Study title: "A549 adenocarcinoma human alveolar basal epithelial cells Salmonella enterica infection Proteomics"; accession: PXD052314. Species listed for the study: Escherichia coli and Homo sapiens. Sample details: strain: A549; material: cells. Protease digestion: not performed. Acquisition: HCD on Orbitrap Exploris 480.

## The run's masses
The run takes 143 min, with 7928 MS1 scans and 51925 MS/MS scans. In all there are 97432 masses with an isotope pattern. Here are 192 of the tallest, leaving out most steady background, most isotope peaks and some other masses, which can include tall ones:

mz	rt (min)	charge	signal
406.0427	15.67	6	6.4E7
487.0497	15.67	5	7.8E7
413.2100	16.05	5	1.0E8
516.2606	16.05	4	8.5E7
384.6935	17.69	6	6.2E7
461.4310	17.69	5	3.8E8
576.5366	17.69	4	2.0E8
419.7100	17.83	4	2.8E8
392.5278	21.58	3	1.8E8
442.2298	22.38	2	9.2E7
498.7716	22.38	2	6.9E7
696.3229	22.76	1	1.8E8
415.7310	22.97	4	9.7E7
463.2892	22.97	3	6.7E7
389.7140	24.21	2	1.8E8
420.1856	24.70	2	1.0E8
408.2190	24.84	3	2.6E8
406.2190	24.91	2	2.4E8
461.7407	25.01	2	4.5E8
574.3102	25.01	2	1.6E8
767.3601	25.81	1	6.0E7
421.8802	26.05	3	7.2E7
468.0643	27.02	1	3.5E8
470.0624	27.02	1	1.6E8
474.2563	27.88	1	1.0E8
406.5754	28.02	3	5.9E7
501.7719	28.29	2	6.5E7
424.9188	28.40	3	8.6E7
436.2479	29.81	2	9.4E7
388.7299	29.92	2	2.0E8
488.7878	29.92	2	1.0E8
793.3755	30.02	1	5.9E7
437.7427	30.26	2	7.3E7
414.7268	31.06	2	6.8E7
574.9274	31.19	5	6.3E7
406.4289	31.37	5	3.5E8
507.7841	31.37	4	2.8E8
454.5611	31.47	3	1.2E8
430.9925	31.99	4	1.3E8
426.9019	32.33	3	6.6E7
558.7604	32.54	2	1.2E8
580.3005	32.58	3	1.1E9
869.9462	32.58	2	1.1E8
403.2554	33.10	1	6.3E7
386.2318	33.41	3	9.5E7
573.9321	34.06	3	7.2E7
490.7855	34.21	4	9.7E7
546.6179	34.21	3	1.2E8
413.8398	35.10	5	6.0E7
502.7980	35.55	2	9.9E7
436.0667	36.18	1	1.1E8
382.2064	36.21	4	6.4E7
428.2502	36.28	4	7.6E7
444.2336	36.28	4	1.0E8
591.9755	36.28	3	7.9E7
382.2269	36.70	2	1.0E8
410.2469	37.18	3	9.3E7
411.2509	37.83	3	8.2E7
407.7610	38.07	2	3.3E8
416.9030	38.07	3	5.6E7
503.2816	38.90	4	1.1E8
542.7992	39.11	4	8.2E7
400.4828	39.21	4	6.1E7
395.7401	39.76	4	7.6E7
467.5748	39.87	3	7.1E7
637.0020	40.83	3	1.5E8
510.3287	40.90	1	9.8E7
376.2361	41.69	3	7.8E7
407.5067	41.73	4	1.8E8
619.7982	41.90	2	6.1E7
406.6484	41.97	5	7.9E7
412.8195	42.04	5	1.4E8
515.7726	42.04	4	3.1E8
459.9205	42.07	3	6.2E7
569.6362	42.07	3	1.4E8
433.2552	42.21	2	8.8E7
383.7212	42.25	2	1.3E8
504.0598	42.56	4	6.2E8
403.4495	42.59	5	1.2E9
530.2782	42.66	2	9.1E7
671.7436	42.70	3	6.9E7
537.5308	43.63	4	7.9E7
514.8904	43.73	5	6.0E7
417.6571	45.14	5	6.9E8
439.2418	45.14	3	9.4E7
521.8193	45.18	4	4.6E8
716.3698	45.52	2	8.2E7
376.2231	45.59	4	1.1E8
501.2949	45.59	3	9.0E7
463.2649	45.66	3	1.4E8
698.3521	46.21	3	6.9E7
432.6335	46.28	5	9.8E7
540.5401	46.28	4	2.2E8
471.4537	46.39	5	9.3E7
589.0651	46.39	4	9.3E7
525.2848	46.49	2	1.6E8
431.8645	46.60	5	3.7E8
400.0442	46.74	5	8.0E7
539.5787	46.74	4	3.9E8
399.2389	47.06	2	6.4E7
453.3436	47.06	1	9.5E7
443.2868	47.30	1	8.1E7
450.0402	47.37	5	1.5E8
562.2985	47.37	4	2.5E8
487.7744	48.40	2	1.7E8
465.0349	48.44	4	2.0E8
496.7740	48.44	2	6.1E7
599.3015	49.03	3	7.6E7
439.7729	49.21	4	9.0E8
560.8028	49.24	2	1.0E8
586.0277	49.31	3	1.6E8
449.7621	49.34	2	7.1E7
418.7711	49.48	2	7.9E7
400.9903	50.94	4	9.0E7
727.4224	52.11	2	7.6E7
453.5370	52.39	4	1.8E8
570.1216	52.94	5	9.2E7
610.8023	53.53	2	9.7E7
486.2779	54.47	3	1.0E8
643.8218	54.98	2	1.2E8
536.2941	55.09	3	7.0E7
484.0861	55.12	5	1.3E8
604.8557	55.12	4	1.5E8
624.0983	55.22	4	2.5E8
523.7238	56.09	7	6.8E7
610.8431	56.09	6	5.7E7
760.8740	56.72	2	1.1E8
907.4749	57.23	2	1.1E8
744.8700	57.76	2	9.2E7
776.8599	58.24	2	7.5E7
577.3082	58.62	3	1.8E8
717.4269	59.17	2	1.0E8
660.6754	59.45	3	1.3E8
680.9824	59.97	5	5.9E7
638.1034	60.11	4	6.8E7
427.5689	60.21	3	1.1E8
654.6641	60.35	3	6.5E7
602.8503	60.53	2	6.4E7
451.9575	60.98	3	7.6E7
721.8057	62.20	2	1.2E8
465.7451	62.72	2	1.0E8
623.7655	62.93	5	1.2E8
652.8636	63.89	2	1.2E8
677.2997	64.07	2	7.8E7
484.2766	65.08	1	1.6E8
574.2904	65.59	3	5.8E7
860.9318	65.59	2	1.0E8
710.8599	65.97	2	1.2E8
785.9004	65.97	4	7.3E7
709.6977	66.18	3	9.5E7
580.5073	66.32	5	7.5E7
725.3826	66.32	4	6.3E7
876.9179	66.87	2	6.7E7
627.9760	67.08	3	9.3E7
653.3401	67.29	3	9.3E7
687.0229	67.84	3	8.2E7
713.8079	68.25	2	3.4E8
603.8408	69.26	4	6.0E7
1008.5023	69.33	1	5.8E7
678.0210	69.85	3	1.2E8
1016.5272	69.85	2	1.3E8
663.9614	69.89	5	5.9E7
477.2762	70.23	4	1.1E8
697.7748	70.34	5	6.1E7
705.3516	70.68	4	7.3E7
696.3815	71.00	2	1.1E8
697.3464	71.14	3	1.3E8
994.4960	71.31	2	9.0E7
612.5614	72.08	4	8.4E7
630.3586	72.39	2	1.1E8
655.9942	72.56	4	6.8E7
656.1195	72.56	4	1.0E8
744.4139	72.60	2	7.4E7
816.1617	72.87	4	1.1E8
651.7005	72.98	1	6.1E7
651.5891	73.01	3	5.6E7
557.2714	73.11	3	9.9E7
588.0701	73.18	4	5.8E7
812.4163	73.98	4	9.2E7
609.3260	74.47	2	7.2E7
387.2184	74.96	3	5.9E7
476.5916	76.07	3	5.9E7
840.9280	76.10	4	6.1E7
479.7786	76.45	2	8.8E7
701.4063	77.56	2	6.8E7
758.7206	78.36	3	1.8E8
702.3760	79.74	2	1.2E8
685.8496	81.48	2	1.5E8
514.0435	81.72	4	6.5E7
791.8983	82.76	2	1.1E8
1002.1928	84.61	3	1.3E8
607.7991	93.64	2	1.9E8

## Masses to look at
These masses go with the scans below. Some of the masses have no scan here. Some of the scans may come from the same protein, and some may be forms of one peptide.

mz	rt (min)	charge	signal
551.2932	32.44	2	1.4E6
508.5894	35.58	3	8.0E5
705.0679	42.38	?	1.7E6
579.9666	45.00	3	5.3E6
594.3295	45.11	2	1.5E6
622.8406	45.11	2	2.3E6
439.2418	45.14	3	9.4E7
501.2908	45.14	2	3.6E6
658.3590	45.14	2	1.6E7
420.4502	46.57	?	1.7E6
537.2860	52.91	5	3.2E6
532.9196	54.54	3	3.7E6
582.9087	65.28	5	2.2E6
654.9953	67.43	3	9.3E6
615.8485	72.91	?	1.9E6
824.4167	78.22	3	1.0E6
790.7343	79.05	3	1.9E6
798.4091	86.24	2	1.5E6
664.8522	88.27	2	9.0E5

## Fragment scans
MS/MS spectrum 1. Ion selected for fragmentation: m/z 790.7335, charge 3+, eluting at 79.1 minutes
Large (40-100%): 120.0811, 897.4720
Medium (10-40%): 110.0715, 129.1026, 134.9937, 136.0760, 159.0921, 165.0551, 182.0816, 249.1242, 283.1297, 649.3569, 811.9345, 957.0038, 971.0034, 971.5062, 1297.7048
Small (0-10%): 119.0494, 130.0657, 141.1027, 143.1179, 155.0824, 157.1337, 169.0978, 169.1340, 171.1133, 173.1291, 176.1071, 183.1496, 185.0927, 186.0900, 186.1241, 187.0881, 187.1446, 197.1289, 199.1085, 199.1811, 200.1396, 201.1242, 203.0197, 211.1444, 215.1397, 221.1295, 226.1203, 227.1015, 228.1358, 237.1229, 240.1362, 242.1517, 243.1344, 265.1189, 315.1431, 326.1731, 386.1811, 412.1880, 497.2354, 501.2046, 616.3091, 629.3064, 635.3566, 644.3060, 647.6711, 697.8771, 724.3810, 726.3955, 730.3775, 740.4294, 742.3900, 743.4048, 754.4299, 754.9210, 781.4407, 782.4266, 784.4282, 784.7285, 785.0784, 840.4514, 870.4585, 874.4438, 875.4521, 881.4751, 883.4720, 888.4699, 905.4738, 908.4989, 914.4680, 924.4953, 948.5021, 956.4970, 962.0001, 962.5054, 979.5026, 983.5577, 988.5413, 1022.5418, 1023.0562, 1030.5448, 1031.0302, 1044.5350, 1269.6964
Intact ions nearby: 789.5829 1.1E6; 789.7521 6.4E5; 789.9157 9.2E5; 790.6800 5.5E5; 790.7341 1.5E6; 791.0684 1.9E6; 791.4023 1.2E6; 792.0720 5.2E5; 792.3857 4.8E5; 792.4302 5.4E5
Fragment ions: 182.08 [y1], 283.13 [y2], 315.14 [b3], 386.18 [b4], 501.20 [b5], 629.31 [b6], 742.39 [b7], 870.46 [b8], 1297.70 [b12], 649.36 [b12^2+], 697.88 [b13^2+], 754.43 [b14^2+], 811.93 [b15^2+], 840.45 [b16^2+], 897.47 [b17^2+], 971.00 [b18^2+], 1044.54 [b19^2+], 265.12 [y2-H2O], 412.19 [y3-H2O], 724.38 [b7-H2O], 888.47 [b17-H2O^2+], 962.00 [b18-H2O^2+], 962.51 [b18-NH3^2+], 784.73 [precursor-H2O^3+], 183.15 [internal-IP-CO], 187.14 [internal-TI-CO], 197.13 [internal-TI-H2O], 211.14 [internal-IP], 215.14 [internal-TI], 221.13 [internal-FT-CO], 242.15 [internal-IQ], 249.12 [internal-FT], 326.17 [internal-PID], 497.24 [internal-PIDGN], 644.31 [internal-PIDGNF], 120.08 [immonium F], 136.08 [immonium Y], 159.09 [immonium W], 971.51 [b18^2+ isotope]
Best hit: AGWADKIQGRTIPIDGNFFTY
Match probability: 0.99

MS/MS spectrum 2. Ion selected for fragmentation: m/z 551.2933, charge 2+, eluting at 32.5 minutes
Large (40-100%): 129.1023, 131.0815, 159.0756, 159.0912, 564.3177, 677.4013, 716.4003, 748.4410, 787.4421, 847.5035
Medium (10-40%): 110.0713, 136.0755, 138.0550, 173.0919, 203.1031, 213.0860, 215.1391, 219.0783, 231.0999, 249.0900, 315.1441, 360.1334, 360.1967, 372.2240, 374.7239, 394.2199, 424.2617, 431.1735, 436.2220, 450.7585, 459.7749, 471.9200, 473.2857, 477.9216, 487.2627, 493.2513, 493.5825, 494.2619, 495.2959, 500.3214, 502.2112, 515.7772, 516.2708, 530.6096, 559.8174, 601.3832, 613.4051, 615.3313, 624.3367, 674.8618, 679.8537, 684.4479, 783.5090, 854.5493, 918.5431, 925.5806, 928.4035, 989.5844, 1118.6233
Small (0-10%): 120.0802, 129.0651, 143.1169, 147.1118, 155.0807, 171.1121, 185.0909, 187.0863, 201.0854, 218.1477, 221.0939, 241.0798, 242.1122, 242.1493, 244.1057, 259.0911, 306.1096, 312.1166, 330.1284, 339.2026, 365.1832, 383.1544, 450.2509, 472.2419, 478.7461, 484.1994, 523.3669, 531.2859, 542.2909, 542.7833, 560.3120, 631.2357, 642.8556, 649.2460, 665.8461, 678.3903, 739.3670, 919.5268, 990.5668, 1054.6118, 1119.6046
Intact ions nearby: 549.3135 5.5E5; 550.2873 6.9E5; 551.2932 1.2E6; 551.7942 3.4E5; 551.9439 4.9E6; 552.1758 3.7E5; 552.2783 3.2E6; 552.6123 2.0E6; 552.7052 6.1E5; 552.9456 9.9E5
Fragment ions: 360.20 [y3], 473.29 [y4], 601.38 [y5], 716.40 [y6], 787.44 [y7], 394.22 [y7^2+], 487.26 [y8^2+], 515.78 [y9^2+], 129.07 [b2], 315.14 [b3], 478.75 [y8-NH3^2+], 542.29 [precursor-H2O^2+], 542.78 [precursor-NH3^2+], 159.09 [immonium W]
Best hit: AGWADKIQGR
Match probability: 0.99

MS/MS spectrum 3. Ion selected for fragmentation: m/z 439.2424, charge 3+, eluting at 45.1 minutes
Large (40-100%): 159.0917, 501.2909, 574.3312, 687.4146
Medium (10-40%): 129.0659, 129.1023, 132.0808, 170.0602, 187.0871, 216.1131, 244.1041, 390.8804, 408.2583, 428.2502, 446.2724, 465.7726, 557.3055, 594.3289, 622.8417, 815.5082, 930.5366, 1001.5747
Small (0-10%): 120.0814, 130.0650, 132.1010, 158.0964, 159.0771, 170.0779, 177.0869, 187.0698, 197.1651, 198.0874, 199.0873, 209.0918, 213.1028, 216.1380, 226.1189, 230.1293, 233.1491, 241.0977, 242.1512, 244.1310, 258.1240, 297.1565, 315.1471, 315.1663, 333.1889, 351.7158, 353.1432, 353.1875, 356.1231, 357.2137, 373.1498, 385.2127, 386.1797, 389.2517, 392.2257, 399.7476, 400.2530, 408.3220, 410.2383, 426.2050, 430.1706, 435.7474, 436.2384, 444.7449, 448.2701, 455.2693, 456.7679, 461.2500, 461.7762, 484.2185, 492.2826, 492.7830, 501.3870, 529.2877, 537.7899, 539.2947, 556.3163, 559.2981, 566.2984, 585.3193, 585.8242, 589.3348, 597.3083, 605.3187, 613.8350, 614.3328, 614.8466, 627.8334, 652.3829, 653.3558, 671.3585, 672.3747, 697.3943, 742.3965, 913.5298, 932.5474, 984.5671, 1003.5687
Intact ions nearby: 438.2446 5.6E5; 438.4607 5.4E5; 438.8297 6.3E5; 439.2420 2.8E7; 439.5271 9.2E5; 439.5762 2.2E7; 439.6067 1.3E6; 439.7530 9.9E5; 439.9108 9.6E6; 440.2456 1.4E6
Relative to scan 2, the neutral mass is about 214.13 Da heavier. The peaks in common include scan 2's b2 and b3. Moved by the same mass: scan 2's y3 to 574.33 (y5 here), y4 to 687.41 (y6 here), y5 to 815.51 (y7 here), y6 to 930.54 (y8 here), y7 to 1001.57 (y9 here).
Fragment ions: 132.10 [y1], 233.15 [y2], 389.25 [y3], 446.27 [y4], 574.33 [y5], 687.41 [y6], 815.51 [y7], 408.26 [y7^2+], 930.54 [y8], 465.77 [y8^2+], 1001.57 [y9], 501.29 [y9^2+], 594.33 [y10^2+], 622.84 [y11^2+], 129.07 [b2], 315.15 [b3], 386.18 [b4], 556.32 [y5-H2O], 557.31 [y5-NH3], 399.75 [y7-NH3^2+], 456.77 [y8-H2O^2+], 492.28 [y9-H2O^2+], 585.32 [y10-H2O^2+], 613.84 [y11-H2O^2+], 614.33 [y11-NH3^2+], 159.08 [internal-AD-CO], 187.07 [internal-AD], 230.13 [internal-WA-CO], 242.15 [internal-IQ], 244.13 [internal-DK], 258.12 [internal-WA], 315.17 [internal-ADK], 357.21 [internal-DKI], 373.15 [internal-WAD], 428.25 [internal-ADKI], 430.17 [internal-GWAD], 455.27 [internal-IQGR], 159.09 [immonium W]
Best hit: AGWADKIQGRTI
Match probability: 0.99

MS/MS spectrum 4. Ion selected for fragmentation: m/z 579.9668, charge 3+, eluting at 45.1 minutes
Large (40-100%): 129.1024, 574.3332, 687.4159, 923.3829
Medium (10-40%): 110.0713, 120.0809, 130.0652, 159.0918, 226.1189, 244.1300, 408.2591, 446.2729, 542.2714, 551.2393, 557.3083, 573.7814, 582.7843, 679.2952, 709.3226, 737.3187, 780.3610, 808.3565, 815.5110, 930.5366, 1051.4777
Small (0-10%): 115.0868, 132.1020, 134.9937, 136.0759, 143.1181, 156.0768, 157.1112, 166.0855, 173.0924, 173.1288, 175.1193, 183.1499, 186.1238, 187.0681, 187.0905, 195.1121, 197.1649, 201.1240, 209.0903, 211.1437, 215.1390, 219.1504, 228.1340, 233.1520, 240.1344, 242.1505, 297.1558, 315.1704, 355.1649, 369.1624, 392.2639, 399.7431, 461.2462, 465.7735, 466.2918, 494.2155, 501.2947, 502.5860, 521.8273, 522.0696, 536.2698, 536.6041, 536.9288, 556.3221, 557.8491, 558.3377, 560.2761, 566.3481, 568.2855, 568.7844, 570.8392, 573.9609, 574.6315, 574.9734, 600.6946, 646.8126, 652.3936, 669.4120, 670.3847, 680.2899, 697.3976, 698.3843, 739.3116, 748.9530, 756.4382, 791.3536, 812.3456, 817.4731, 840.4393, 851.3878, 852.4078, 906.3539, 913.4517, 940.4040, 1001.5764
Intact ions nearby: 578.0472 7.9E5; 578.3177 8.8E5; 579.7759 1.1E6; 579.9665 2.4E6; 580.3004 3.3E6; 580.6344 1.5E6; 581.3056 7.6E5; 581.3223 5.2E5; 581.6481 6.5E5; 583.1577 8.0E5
Compared with scan 3, this peptide measures about 422.17 Da heavier. The peaks in common include that scan's y5, y6, y7, y7^2+, y8, y8^2+, y9 and y9^2+. Shifted by that mass: scan 3's b2 to 551.24 (b5 here), b3 to 737.32 (b6 here), b4 to 808.36 (b7 here).
Fragment ions: 132.10 [y1], 233.15 [y2], 446.27 [y4], 574.33 [y5], 687.42 [y6], 815.51 [y7], 408.26 [y7^2+], 930.54 [y8], 465.77 [y8^2+], 1001.58 [y9], 501.29 [y9^2+], 494.22 [b4], 551.24 [b5], 737.32 [b6], 369.16 [b6^2+], 808.36 [b7], 923.38 [b8], 1051.48 [b9], 582.78 [b10^2+], 646.81 [b11^2+], 215.14 [y2-H2O], 186.12 [y3-H2O^2+], 556.32 [y5-H2O], 557.31 [y5-NH3], 670.38 [y6-NH3], 399.74 [y7-NH3^2+], 906.35 [b8-NH3], 573.78 [b10-H2O^2+], 709.32 [a6], 780.36 [a7], 573.96 [precursor-H2O^3+], 242.15 [internal-IQ], 244.13 [internal-DK], 136.08 [immonium Y], 159.09 [immonium W]
Best hit: RYCAGWADKIQGRTI
Match probability: 0.99

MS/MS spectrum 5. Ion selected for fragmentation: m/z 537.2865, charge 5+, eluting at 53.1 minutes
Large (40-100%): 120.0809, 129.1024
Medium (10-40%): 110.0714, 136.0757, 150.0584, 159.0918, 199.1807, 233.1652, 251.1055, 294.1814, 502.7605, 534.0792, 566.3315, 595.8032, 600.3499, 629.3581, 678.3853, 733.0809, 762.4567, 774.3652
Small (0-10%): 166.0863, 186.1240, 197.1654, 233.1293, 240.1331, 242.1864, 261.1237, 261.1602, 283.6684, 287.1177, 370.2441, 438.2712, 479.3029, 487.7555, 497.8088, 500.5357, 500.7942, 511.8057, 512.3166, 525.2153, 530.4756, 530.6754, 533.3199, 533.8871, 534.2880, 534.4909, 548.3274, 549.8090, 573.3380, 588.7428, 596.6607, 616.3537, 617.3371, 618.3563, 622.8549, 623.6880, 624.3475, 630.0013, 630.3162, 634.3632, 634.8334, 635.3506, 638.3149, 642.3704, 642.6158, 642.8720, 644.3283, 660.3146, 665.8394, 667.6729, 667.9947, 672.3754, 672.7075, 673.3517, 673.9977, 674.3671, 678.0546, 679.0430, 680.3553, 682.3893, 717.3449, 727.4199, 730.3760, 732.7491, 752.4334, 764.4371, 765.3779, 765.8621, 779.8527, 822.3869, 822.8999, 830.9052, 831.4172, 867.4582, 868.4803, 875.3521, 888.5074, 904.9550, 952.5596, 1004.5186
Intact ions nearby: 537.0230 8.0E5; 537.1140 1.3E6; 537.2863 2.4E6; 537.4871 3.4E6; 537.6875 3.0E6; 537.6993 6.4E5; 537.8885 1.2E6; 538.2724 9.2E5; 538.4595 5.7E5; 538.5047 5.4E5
Fragment ions: 166.09 [y1], 294.18 [y2], 479.30 [y4], 566.33 [y5], 283.67 [y5^2+], 752.43 [y7], 867.46 [y8], 1004.52 [y9], 502.76 [y9^2+], 595.80 [y10^2+], 660.31 [y11^2+], 717.34 [y12^2+], 774.37 [y13^2+], 830.91 [y14^2+], 242.19 [b2], 370.24 [b3], 634.36 [b5], 762.46 [b6], 438.27 [b7^2+], 511.81 [b8^2+], 682.39 [b11^2+], 644.33 [b15^3+], 673.35 [b16^3+], 548.33 [y5-H2O], 765.86 [y13-NH3^2+], 822.39 [y14-NH3^2+], 616.35 [b5-H2O], 617.34 [b5-NH3], 533.89 [precursor-NH3^5+], 110.07 [immonium H], 120.08 [immonium F], 136.08 [immonium Y], 159.09 [immonium W]
Best hit: KIQYTKIFINNEWHDSVSGKKF
Match probability: 0.99

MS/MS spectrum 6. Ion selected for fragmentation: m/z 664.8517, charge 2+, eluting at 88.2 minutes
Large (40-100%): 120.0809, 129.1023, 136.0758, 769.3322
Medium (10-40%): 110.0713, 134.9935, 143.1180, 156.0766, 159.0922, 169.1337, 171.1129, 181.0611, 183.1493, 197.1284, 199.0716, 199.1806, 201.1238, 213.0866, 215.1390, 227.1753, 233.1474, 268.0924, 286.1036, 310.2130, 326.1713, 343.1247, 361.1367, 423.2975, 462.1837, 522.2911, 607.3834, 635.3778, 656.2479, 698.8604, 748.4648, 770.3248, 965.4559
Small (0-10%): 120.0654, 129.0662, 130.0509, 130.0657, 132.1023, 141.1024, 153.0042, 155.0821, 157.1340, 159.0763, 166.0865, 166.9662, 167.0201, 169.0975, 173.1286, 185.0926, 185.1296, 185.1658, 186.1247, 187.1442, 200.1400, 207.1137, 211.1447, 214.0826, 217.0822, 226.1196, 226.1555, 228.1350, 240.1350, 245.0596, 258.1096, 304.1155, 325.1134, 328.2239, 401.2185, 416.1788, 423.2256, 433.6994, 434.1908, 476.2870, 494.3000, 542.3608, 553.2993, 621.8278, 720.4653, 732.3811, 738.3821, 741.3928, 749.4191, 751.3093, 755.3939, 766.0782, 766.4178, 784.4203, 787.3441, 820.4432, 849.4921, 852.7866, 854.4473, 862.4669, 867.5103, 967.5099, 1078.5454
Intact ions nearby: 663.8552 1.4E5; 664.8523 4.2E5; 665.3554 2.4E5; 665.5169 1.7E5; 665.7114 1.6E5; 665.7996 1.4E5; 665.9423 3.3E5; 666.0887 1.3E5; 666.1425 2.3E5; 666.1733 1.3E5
Fragment ions: 120.07 [y1], 233.15 [y2], 542.36 [y5], 867.51 [y8], 130.05 [b1], 217.08 [b2], 304.12 [b3], 361.14 [b4], 462.18 [b5], 787.34 [b8], 215.14 [y2-H2O], 328.22 [y3-H2O], 849.49 [y8-H2O], 199.07 [b2-H2O], 286.10 [b3-H2O], 343.12 [b4-H2O], 656.25 [b7-H2O], 769.33 [b8-H2O], 965.46 [b10-H2O], 1078.55 [b11-H2O], 434.19 [a5], 310.21 [internal-LPV], 326.17 [internal-PDL], 423.23 [internal-PDLP], 423.30 [internal-LPVL], 522.29 [internal-PDLPV], 635.38 [internal-PDLPVL]
Best hit: (+42.01)-SSSGTPDLPVLLT
Match probability: 0.99

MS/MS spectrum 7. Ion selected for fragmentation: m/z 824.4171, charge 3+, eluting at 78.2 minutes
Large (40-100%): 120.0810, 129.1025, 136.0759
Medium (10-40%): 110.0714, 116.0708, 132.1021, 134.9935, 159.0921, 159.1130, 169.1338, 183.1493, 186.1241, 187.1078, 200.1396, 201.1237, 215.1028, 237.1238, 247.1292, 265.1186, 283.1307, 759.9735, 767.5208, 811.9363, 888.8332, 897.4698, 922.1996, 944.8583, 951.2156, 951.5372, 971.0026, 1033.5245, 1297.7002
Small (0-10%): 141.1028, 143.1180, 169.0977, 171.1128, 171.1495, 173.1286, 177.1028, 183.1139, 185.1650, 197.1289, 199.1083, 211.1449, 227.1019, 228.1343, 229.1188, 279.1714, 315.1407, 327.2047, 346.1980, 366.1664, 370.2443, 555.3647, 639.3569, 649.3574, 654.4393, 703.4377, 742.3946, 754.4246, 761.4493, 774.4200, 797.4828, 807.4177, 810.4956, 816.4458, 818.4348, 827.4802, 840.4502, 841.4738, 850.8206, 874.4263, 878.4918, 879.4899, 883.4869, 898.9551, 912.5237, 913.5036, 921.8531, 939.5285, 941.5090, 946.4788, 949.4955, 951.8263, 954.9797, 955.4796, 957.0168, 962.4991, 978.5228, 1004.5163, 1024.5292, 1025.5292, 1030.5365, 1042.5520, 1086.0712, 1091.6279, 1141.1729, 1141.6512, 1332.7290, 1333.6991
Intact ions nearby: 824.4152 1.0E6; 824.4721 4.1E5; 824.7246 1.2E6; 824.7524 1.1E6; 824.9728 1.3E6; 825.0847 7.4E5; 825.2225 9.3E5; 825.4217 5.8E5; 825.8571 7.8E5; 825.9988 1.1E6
Compared with scan 1, the neutral mass is about 101.05 Da heavier. The peaks in common include scan 1's b7, b12, b12^2+, b14^2+, b15^2+, b16^2+, b17^2+ and b18^2+. Moved by the same mass: scan 1's y1 to 283.13 (y2 here).
Fragment ions: 283.13 [y2], 315.14 [b3], 742.39 [b7], 1297.70 [b12], 649.36 [b12^2+], 754.42 [b14^2+], 811.94 [b15^2+], 840.45 [b16^2+], 897.47 [b17^2+], 971.00 [b18^2+], 265.12 [y2-H2O], 366.17 [y3-H2O], 962.50 [b18-NH3^2+], 1086.07 [b20-H2O^2+], 370.24 [internal-KIQ], 120.08 [immonium F], 136.08 [immonium Y], 159.09 [immonium W]
Best hit: AGWADKIQGRTIPIDGNFFTYT
Match probability: 0.90

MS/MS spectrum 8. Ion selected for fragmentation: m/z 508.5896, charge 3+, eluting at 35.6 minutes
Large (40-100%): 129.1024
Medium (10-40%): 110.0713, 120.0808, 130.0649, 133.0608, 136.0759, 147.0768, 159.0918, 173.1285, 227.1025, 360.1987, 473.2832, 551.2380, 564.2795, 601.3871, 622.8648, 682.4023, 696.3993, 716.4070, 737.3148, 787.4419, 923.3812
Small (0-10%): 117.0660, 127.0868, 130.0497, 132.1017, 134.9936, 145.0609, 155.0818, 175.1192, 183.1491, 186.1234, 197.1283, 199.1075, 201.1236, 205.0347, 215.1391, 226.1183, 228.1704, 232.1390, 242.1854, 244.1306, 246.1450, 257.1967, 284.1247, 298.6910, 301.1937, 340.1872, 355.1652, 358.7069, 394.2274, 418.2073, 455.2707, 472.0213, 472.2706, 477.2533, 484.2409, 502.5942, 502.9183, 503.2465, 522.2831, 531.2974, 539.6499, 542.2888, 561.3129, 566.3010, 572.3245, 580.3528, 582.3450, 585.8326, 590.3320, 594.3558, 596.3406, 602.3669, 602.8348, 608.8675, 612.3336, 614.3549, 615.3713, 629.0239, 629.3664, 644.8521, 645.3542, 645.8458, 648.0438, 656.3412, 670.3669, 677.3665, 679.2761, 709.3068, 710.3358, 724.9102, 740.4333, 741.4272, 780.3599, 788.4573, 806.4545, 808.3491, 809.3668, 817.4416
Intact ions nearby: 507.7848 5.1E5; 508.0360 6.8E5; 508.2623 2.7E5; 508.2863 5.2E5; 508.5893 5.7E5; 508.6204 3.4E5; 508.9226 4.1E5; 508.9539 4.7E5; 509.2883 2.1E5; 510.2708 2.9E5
Relative to scan 4, this peptide measures about 214.13 Da lighter. Recurring here: scan 4's b5, b6, b7 and b8. Shifted by that mass, divided by the ion's charge: that scan's y4 to 232.14 (y2 here), y5 to 360.20 (y3 here), y6 to 473.28 (y4 here), y7 to 601.39 (y5 here), y7^2+ to 301.19 (y5^2+ here).
Fragment ions: 175.12 [y1], 232.14 [y2], 360.20 [y3], 473.28 [y4], 601.39 [y5], 301.19 [y5^2+], 716.41 [y6], 358.71 [y6^2+], 787.44 [y7], 394.23 [y7^2+], 551.24 [b5], 737.31 [b6], 808.35 [b7], 923.38 [b8], 455.27 [y4-H2O], 542.29 [y10-H2O^2+], 780.36 [a7], 502.59 [precursor-H2O^3+], 502.92 [precursor-NH3^3+], 136.08 [immonium Y], 159.09 [immonium W]
Best hit: RYCAGWADKIQGR
Match probability: 0.99

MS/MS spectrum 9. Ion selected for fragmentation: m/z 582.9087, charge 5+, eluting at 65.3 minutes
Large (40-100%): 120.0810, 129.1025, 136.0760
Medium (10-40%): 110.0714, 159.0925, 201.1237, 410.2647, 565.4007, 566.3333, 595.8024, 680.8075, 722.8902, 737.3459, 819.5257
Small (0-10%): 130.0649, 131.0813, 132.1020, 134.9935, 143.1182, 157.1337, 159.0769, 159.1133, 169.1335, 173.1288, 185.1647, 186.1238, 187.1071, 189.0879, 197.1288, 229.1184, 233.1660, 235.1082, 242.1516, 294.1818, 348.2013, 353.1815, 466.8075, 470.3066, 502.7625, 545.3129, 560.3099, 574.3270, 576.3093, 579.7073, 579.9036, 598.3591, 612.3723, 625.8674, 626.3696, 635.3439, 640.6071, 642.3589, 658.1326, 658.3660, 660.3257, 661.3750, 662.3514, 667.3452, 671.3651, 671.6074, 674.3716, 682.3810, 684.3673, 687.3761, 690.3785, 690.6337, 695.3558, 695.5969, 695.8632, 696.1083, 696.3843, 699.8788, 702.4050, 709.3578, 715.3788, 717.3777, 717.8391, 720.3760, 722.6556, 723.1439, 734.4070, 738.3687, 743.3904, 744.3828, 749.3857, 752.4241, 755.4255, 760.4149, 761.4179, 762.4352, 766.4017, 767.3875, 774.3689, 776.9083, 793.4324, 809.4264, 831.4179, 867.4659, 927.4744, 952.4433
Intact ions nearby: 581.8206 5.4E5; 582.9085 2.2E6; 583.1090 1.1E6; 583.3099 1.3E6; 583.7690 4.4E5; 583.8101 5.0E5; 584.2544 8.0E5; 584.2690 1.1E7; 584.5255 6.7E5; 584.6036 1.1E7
Against scan 5, this peptide measures about 228.11 Da heavier. Shared peaks include scan 5's y2, y5, y7, y8, y9^2+, y10^2+, y11^2+ and y13^2+. Shifted by that mass, divided by the ion's charge: scan 5's b2 to 470.31 (b4 here), b3 to 598.36 (b5 here), b8^2+ to 625.87 (b10^2+ here), b15^3+ to 720.38 (b17^3+ here), b16^3+ to 749.39 (b18^3+ here).
Fragment ions: 294.18 [y2], 566.33 [y5], 752.42 [y7], 867.47 [y8], 502.76 [y9^2+], 595.80 [y10^2+], 660.33 [y11^2+], 774.37 [y13^2+], 717.38 [y18^3+], 229.12 [b2], 470.31 [b4], 598.36 [b5], 761.42 [b6], 625.87 [b10^2+], 574.33 [b14^3+], 720.38 [b17^3+], 749.39 [b18^3+], 744.38 [b6-NH3], 201.12 [a2], 110.07 [immonium H], 120.08 [immonium F], 136.08 [immonium Y], 159.09 [immonium W], 626.37 [b10^2+ isotope]
Best hit: DLKIQYTKIFINNEWHDSVSGKKF
Match probability: 0.99

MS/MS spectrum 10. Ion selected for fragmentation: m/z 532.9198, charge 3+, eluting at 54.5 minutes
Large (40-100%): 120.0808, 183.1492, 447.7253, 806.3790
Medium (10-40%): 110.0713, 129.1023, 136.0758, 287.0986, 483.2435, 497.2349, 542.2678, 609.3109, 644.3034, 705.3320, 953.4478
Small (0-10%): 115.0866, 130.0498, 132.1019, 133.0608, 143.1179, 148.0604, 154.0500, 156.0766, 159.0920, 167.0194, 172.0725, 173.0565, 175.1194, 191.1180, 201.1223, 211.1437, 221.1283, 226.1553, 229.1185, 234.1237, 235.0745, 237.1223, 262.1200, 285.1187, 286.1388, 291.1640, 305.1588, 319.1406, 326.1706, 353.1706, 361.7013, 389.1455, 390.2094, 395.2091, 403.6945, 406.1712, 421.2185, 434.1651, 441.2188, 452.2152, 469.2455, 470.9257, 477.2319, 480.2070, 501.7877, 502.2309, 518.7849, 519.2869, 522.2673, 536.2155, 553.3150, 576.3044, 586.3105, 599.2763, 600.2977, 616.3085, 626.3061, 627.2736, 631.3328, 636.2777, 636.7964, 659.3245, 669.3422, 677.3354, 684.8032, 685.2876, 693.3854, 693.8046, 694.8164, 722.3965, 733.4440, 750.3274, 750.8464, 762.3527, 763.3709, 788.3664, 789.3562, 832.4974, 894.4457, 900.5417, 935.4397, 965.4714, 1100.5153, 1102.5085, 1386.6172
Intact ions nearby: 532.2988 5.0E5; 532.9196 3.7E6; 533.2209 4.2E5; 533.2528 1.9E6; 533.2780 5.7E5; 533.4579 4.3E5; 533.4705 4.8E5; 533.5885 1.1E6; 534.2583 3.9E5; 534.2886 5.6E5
Fragment ions: 148.06 [y1], 285.12 [y2], 441.22 [y3], 542.27 [y4], 705.33 [y5], 353.17 [y5^2+], 806.38 [y6], 403.69 [y6^2+], 953.45 [y7], 477.23 [y7^2+], 1100.52 [y8], 1386.62 [y11], 693.80 [y11^2+], 211.14 [b2], 326.17 [b3], 497.23 [b5], 644.30 [b6], 130.05 [y1-H2O], 788.37 [y6-H2O], 789.36 [y6-NH3], 935.44 [y7-H2O], 684.80 [y11-H2O^2+], 685.29 [y11-NH3^2+], 480.21 [b5-NH3], 627.27 [b6-NH3], 183.15 [a2], 616.31 [a6], 172.07 [internal-GN], 173.06 [internal-DG], 201.12 [internal-ID-CO], 229.12 [internal-ID], 234.12 [internal-NF-CO], 262.12 [internal-NF], 286.14 [internal-IDG], 287.10 [internal-DGN], 319.14 [internal-GNF], 421.22 [internal-YTR], 434.17 [internal-DGNF], 522.27 [internal-TYTR], 110.07 [immonium H], 120.08 [immonium F], 136.08 [immonium Y]
Best hit: PIDGNFFTYTRHE
Match probability: 0.99

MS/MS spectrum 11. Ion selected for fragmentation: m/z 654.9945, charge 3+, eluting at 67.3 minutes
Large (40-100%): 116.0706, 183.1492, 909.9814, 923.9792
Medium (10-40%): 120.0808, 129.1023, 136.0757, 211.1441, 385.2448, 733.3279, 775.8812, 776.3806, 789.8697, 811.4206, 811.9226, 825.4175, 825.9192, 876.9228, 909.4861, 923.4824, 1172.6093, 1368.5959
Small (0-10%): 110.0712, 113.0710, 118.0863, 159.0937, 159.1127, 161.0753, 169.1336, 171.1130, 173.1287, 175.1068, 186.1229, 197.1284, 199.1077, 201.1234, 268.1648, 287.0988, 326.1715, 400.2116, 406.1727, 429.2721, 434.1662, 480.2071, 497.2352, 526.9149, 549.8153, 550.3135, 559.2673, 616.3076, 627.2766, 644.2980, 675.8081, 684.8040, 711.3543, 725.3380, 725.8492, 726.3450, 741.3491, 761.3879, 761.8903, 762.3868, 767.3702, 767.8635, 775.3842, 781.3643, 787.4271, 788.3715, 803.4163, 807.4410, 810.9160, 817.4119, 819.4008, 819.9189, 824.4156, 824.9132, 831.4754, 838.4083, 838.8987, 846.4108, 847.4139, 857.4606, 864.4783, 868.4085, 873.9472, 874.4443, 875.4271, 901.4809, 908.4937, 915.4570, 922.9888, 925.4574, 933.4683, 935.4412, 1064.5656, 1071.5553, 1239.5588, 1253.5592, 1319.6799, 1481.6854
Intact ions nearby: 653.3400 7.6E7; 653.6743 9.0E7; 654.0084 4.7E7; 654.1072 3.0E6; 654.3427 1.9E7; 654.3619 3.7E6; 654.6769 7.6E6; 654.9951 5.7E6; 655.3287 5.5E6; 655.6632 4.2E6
Relative to scan 10, this peptide measures about 366.22 Da heavier. Recurring here: that scan's b2, b3, b5 and b6. Moved by the same mass: that scan's y3 to 807.44 (y7 here), y4 to 908.49 (y8 here), y5 to 1071.56 (y9 here), y6 to 1172.61 (y10 here), y7 to 1319.68 (y11 here).
Fragment ions: 118.09 [y1], 175.11 [y2], 385.24 [y4], 807.44 [y7], 908.49 [y8], 1071.56 [y9], 1172.61 [y10], 1319.68 [y11], 819.40 [y14^2+], 876.92 [y15^2+], 933.47 [y16^2+], 211.14 [b2], 326.17 [b3], 497.24 [b5], 644.30 [b6], 725.34 [b12^2+], 789.87 [b13^2+], 838.41 [b14^2+], 868.41 [y15-NH3^2+], 480.21 [b5-NH3], 627.28 [b6-NH3], 781.36 [b13-NH3^2+], 183.15 [a2], 616.31 [a6], 268.16 [internal-PIG], 287.10 [internal-DGN], 434.17 [internal-DGNF], 110.07 [immonium H], 120.08 [immonium F], 136.08 [immonium Y]
Best hit: PIDGNFFTYTRHEPIGV
Match probability: 0.99

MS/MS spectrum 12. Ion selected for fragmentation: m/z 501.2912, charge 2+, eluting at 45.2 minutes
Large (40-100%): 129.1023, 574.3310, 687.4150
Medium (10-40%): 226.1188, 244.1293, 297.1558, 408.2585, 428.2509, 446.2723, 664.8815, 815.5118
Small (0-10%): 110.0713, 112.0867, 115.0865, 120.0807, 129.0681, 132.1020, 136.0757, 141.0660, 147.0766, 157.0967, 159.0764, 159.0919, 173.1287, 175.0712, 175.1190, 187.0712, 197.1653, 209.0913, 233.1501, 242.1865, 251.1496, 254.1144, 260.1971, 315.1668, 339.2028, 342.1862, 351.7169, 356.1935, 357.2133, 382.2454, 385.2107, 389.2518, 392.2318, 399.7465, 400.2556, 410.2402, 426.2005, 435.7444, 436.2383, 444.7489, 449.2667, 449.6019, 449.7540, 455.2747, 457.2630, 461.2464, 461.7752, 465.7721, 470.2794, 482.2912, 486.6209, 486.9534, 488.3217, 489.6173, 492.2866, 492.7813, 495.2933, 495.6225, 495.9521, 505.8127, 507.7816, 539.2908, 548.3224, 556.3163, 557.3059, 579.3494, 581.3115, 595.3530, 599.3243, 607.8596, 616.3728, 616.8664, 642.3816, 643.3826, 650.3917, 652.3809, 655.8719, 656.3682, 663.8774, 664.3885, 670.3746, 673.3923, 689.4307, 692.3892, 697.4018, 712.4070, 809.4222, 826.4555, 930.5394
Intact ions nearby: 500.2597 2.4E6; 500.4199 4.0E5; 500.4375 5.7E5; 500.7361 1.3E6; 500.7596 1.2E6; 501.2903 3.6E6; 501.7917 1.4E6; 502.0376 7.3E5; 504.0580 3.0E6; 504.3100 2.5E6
Relative to scan 3, this peptide measures about 314.14 Da lighter. Shared peaks include scan 3's y3, y4, y5, y6, y7, y7^2+, y8 and y8^2+.
Fragment ions: 132.10 [y1], 233.15 [y2], 389.25 [y3], 446.27 [y4], 574.33 [y5], 687.42 [y6], 815.51 [y7], 408.26 [y7^2+], 930.54 [y8], 465.77 [y8^2+], 187.07 [b2], 315.17 [b3], 428.25 [b4], 435.74 [b8^2+], 557.31 [y5-NH3], 399.75 [y7-NH3^2+], 457.26 [y8-NH3^2+], 297.16 [b3-H2O], 410.24 [b4-H2O], 159.08 [a2], 400.26 [a4], 492.29 [precursor-H2O^2+], 492.78 [precursor-NH3^2+], 242.19 [internal-KI], 244.13 [internal-DK], 342.19 [internal-QGR], 357.21 [internal-DKI], 455.27 [internal-IQGR], 112.09 [immonium R-NH3]
Best hit: ADKIQGRTI
Match probability: 0.99

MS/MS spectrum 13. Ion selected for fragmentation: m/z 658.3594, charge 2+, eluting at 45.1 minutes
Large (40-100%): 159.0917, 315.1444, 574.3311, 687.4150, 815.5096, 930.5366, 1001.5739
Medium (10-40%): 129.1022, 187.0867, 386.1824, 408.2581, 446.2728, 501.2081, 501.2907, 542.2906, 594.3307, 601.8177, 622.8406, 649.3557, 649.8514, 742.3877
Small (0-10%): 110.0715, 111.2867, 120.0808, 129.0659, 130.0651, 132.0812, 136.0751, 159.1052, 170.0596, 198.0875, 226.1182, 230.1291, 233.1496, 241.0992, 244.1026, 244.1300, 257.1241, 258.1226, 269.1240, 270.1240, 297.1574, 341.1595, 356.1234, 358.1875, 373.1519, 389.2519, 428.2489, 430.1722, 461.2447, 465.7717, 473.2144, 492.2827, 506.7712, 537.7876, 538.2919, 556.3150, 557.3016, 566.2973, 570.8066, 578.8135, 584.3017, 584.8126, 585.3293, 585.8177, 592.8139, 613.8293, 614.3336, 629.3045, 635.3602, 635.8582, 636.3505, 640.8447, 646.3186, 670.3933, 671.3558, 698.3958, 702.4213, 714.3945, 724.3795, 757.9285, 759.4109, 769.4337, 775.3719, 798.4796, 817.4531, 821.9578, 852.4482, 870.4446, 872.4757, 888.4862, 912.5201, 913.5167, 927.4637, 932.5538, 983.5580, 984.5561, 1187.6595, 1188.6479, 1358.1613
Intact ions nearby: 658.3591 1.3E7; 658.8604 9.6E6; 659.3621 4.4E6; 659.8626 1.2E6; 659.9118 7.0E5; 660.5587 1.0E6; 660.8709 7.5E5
The same neutral mass as scan 3, at another charge and at about the same time. The peaks in common include scan 3's y7, y7^2+, y8, y8^2+, y9, y9^2+, y10^2+ and y11^2+.
Fragment ions: 233.15 [y2], 389.25 [y3], 446.27 [y4], 574.33 [y5], 687.42 [y6], 815.51 [y7], 408.26 [y7^2+], 930.54 [y8], 465.77 [y8^2+], 1001.57 [y9], 501.29 [y9^2+], 1187.66 [y10], 594.33 [y10^2+], 622.84 [y11^2+], 129.07 [b2], 315.14 [b3], 386.18 [b4], 501.21 [b5], 629.30 [b6], 742.39 [b7], 870.44 [b8], 927.46 [b9], 542.29 [b10^2+], 592.81 [b11^2+], 556.32 [y5-H2O], 557.30 [y5-NH3], 670.39 [y6-NH3], 798.48 [y7-NH3], 912.52 [y8-H2O], 913.52 [y8-NH3], 983.56 [y9-H2O], 984.56 [y9-NH3], 492.28 [y9-H2O^2+], 585.33 [y10-H2O^2+], 585.82 [y10-NH3^2+], 613.83 [y11-H2O^2+], 614.33 [y11-NH3^2+], 724.38 [b7-H2O], 584.30 [b11-NH3^2+], 358.19 [a4], 473.21 [a5], 714.39 [a7], 649.36 [precursor-H2O^2+], 649.85 [precursor-NH3^2+], 230.13 [internal-WA-CO], 244.13 [internal-DK], 258.12 [internal-WA], 373.15 [internal-WAD], 428.25 [internal-ADKI], 430.17 [internal-GWAD], 159.09 [immonium W]
Best hit: AGWADKIQGRTI
Match probability: 0.99

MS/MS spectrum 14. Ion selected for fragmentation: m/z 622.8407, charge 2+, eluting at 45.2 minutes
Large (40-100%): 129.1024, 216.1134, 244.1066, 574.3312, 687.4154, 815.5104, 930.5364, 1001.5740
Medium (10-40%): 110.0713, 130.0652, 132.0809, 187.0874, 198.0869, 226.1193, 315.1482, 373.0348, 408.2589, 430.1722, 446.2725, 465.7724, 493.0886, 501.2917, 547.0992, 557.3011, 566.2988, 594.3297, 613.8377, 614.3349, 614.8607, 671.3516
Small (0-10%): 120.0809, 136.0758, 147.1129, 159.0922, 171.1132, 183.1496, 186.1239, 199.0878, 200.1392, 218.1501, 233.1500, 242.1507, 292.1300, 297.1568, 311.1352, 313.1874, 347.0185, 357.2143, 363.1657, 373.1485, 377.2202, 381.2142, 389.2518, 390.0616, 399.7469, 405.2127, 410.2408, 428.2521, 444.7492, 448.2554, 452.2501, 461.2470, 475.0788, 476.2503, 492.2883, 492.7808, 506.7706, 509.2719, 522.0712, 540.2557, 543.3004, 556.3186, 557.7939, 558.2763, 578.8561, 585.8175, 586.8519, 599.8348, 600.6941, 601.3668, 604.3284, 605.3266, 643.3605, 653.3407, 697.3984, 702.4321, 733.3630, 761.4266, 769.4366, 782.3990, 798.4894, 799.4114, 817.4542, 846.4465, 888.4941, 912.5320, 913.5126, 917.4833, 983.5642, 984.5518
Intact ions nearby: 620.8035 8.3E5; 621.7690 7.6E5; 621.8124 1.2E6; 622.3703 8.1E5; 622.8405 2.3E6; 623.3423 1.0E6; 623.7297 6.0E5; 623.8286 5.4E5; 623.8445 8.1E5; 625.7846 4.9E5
Compared with scan 13, this peptide measures about 71.04 Da lighter. Recurring here: that scan's y6, y7, y7^2+, y8, y8^2+, y9, y9^2+ and y10^2+. Moved by the same mass: scan 13's b3 to 244.11 (b2 here), b4 to 315.15 (b3 here), b5 to 430.17 (b4 here), b7 to 671.35 (b6 here), b8 to 799.41 (b7 here).
Fragment ions: 233.15 [y2], 389.25 [y3], 446.27 [y4], 574.33 [y5], 687.42 [y6], 815.51 [y7], 408.26 [y7^2+], 930.54 [y8], 465.77 [y8^2+], 1001.57 [y9], 501.29 [y9^2+], 594.33 [y10^2+], 244.11 [b2], 315.15 [b3], 430.17 [b4], 671.35 [b6], 799.41 [b7], 506.77 [b9^2+], 556.32 [y5-H2O], 798.49 [y7-NH3], 399.75 [y7-NH3^2+], 912.53 [y8-H2O], 913.51 [y8-NH3], 983.56 [y9-H2O], 984.55 [y9-NH3], 492.29 [y9-H2O^2+], 492.78 [y9-NH3^2+], 585.82 [y10-NH3^2+], 540.26 [b5-H2O], 653.34 [b6-H2O], 216.11 [a2], 643.36 [a6], 613.84 [precursor-H2O^2+], 242.15 [internal-IQ], 357.21 [internal-DKI], 373.15 [internal-WAD], 428.25 [internal-ADKI], 159.09 [immonium W], 614.33 [precursor-H2O^2+ isotope]
Best hit: GWADKIQGRTI
Match probability: 0.99

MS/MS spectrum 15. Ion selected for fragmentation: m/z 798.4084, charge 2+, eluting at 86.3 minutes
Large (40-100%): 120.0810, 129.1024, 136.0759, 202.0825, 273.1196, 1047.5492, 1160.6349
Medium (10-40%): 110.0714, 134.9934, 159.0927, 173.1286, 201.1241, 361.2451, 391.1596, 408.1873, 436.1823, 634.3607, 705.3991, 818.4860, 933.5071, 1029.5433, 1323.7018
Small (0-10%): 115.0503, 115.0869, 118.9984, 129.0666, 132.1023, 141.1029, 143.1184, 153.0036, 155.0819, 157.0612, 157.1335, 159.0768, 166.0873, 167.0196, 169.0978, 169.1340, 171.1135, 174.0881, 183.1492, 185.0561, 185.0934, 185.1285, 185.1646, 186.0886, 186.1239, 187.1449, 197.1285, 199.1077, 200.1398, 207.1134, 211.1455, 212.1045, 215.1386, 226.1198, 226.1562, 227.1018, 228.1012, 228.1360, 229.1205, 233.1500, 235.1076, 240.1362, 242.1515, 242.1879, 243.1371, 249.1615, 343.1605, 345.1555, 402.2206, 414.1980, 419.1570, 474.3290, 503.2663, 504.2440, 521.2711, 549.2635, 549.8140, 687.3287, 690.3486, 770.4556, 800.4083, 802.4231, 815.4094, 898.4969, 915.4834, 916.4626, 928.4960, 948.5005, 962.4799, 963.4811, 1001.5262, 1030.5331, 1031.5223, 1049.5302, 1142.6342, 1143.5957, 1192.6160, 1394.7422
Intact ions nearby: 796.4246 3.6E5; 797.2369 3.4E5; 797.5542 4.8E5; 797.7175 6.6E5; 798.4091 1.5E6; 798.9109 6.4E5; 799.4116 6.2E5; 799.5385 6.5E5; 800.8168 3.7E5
Fragment ions: 132.10 [y1], 233.15 [y2], 361.25 [y3], 474.33 [y4], 634.36 [y6], 705.40 [y7], 818.49 [y8], 933.51 [y9], 1047.55 [y10], 1160.63 [y11], 1323.70 [y12], 1394.74 [y13], 202.08 [b2], 273.12 [b3], 436.18 [b4], 549.26 [b5], 215.14 [y2-H2O], 1029.54 [y10-H2O], 1030.53 [y10-NH3], 1142.63 [y11-H2O], 185.06 [b2-NH3], 419.16 [b4-NH3], 174.09 [a2], 408.19 [a4], 521.27 [a5], 129.07 [internal-AG], 157.13 [internal-LA-CO], 185.13 [internal-LA], 186.09 [internal-NA], 200.14 [internal-LN-CO], 201.12 [internal-DL-CO], 207.11 [internal-AY-CO], 228.14 [internal-LN], 229.12 [internal-DL], 235.11 [internal-AY], 242.15 [internal-LAG], 242.19 [internal-IK], 343.16 [internal-LND], 402.22 [internal-GCIK], 414.20 [internal-NDLA], 136.08 [immonium Y]
Best hit: SNAYLNDLAGCIKTL
Match probability: 0.99

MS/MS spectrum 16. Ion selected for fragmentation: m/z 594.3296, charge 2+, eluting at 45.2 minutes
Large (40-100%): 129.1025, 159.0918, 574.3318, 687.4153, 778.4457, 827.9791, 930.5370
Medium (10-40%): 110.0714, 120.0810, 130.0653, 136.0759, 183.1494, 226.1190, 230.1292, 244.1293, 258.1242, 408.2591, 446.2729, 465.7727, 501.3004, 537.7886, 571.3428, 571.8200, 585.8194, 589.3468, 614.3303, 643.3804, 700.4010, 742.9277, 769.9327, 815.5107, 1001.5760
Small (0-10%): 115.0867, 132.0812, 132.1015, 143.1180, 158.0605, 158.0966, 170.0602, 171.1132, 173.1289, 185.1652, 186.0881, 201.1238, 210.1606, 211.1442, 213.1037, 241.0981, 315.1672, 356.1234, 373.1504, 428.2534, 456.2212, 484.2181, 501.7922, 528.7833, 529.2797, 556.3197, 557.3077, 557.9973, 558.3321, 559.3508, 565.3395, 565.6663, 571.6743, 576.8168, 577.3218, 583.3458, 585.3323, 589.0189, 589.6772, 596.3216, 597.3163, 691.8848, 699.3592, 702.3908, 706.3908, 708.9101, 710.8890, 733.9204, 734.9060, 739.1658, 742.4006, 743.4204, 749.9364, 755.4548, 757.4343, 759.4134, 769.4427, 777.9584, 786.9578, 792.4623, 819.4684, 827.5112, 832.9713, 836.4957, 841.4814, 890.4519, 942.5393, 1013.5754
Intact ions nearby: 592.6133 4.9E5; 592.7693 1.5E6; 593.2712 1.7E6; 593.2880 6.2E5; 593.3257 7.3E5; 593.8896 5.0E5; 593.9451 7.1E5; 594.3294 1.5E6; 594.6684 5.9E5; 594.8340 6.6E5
Compared with scan 14, this peptide measures about 57.02 Da lighter. Shared peaks include that scan's y4, y5, y6, y7, y7^2+, y8, y8^2+ and y9. Shifted by that mass: scan 14's b3 to 258.12 (b2 here), b4 to 373.15 (b3 here), b6 to 614.33 (b5 here).
Fragment ions: 132.10 [y1], 446.27 [y4], 574.33 [y5], 687.42 [y6], 815.51 [y7], 408.26 [y7^2+], 930.54 [y8], 465.77 [y8^2+], 1001.58 [y9], 258.12 [b2], 373.15 [b3], 614.33 [b5], 528.78 [b9^2+], 556.32 [y5-H2O], 557.31 [y5-NH3], 484.22 [b4-NH3], 596.32 [b5-H2O], 230.13 [a2], 585.82 [precursor-NH3^2+], 315.17 [internal-ADK], 428.25 [internal-ADKI], 159.09 [immonium W]
Best hit: WADKIQGRTI
Match probability: 0.99

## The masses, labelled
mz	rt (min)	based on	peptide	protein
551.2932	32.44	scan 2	AGWADKIQGR	ALDH1A1
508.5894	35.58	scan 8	RYCAGWADKIQGR	ALDH1A1
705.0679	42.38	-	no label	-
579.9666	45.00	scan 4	RYCAGWADKIQGRTI	ALDH1A1
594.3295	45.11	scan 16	WADKIQGRTI	ALDH1A1
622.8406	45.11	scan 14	GWADKIQGRTI	ALDH1A1
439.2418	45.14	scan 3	AGWADKIQGRTI	ALDH1A1
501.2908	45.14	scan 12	ADKIQGRTI	ALDH1A1
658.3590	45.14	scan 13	AGWADKIQGRTI	ALDH1A1
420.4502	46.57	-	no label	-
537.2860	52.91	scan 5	KIQYTKIFINNEWHDSVSGKKF	ALDH1A1
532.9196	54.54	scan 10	PIDGNFFTYTRHE	ALDH1A1
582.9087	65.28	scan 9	DLKIQYTKIFINNEWHDSVSGKKF	ALDH1A1
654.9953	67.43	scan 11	PIDGNFFTYTRHEPIGV	ALDH1A1
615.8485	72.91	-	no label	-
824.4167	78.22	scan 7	AGWADKIQGRTIPIDGNFFTYT	ALDH1A1
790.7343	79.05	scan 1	AGWADKIQGRTIPIDGNFFTY	ALDH1A1
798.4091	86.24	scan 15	SNAYLNDLAGCIKTL	ALDH1A1
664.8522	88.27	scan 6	(+42.01)-SSSGTPDLPVLLT	ALDH1A1

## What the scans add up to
- Scans 1, 2, 3, 4, 5, 6, 7, 8, 9, 10, 11, 12, 13, 14, 15 and 16: 15 peptides of Aldehyde dehydrogenase 1A1 (ALDH1A1, P00352). These scans cover residues 2-38 and 116-162 of its 501 residues.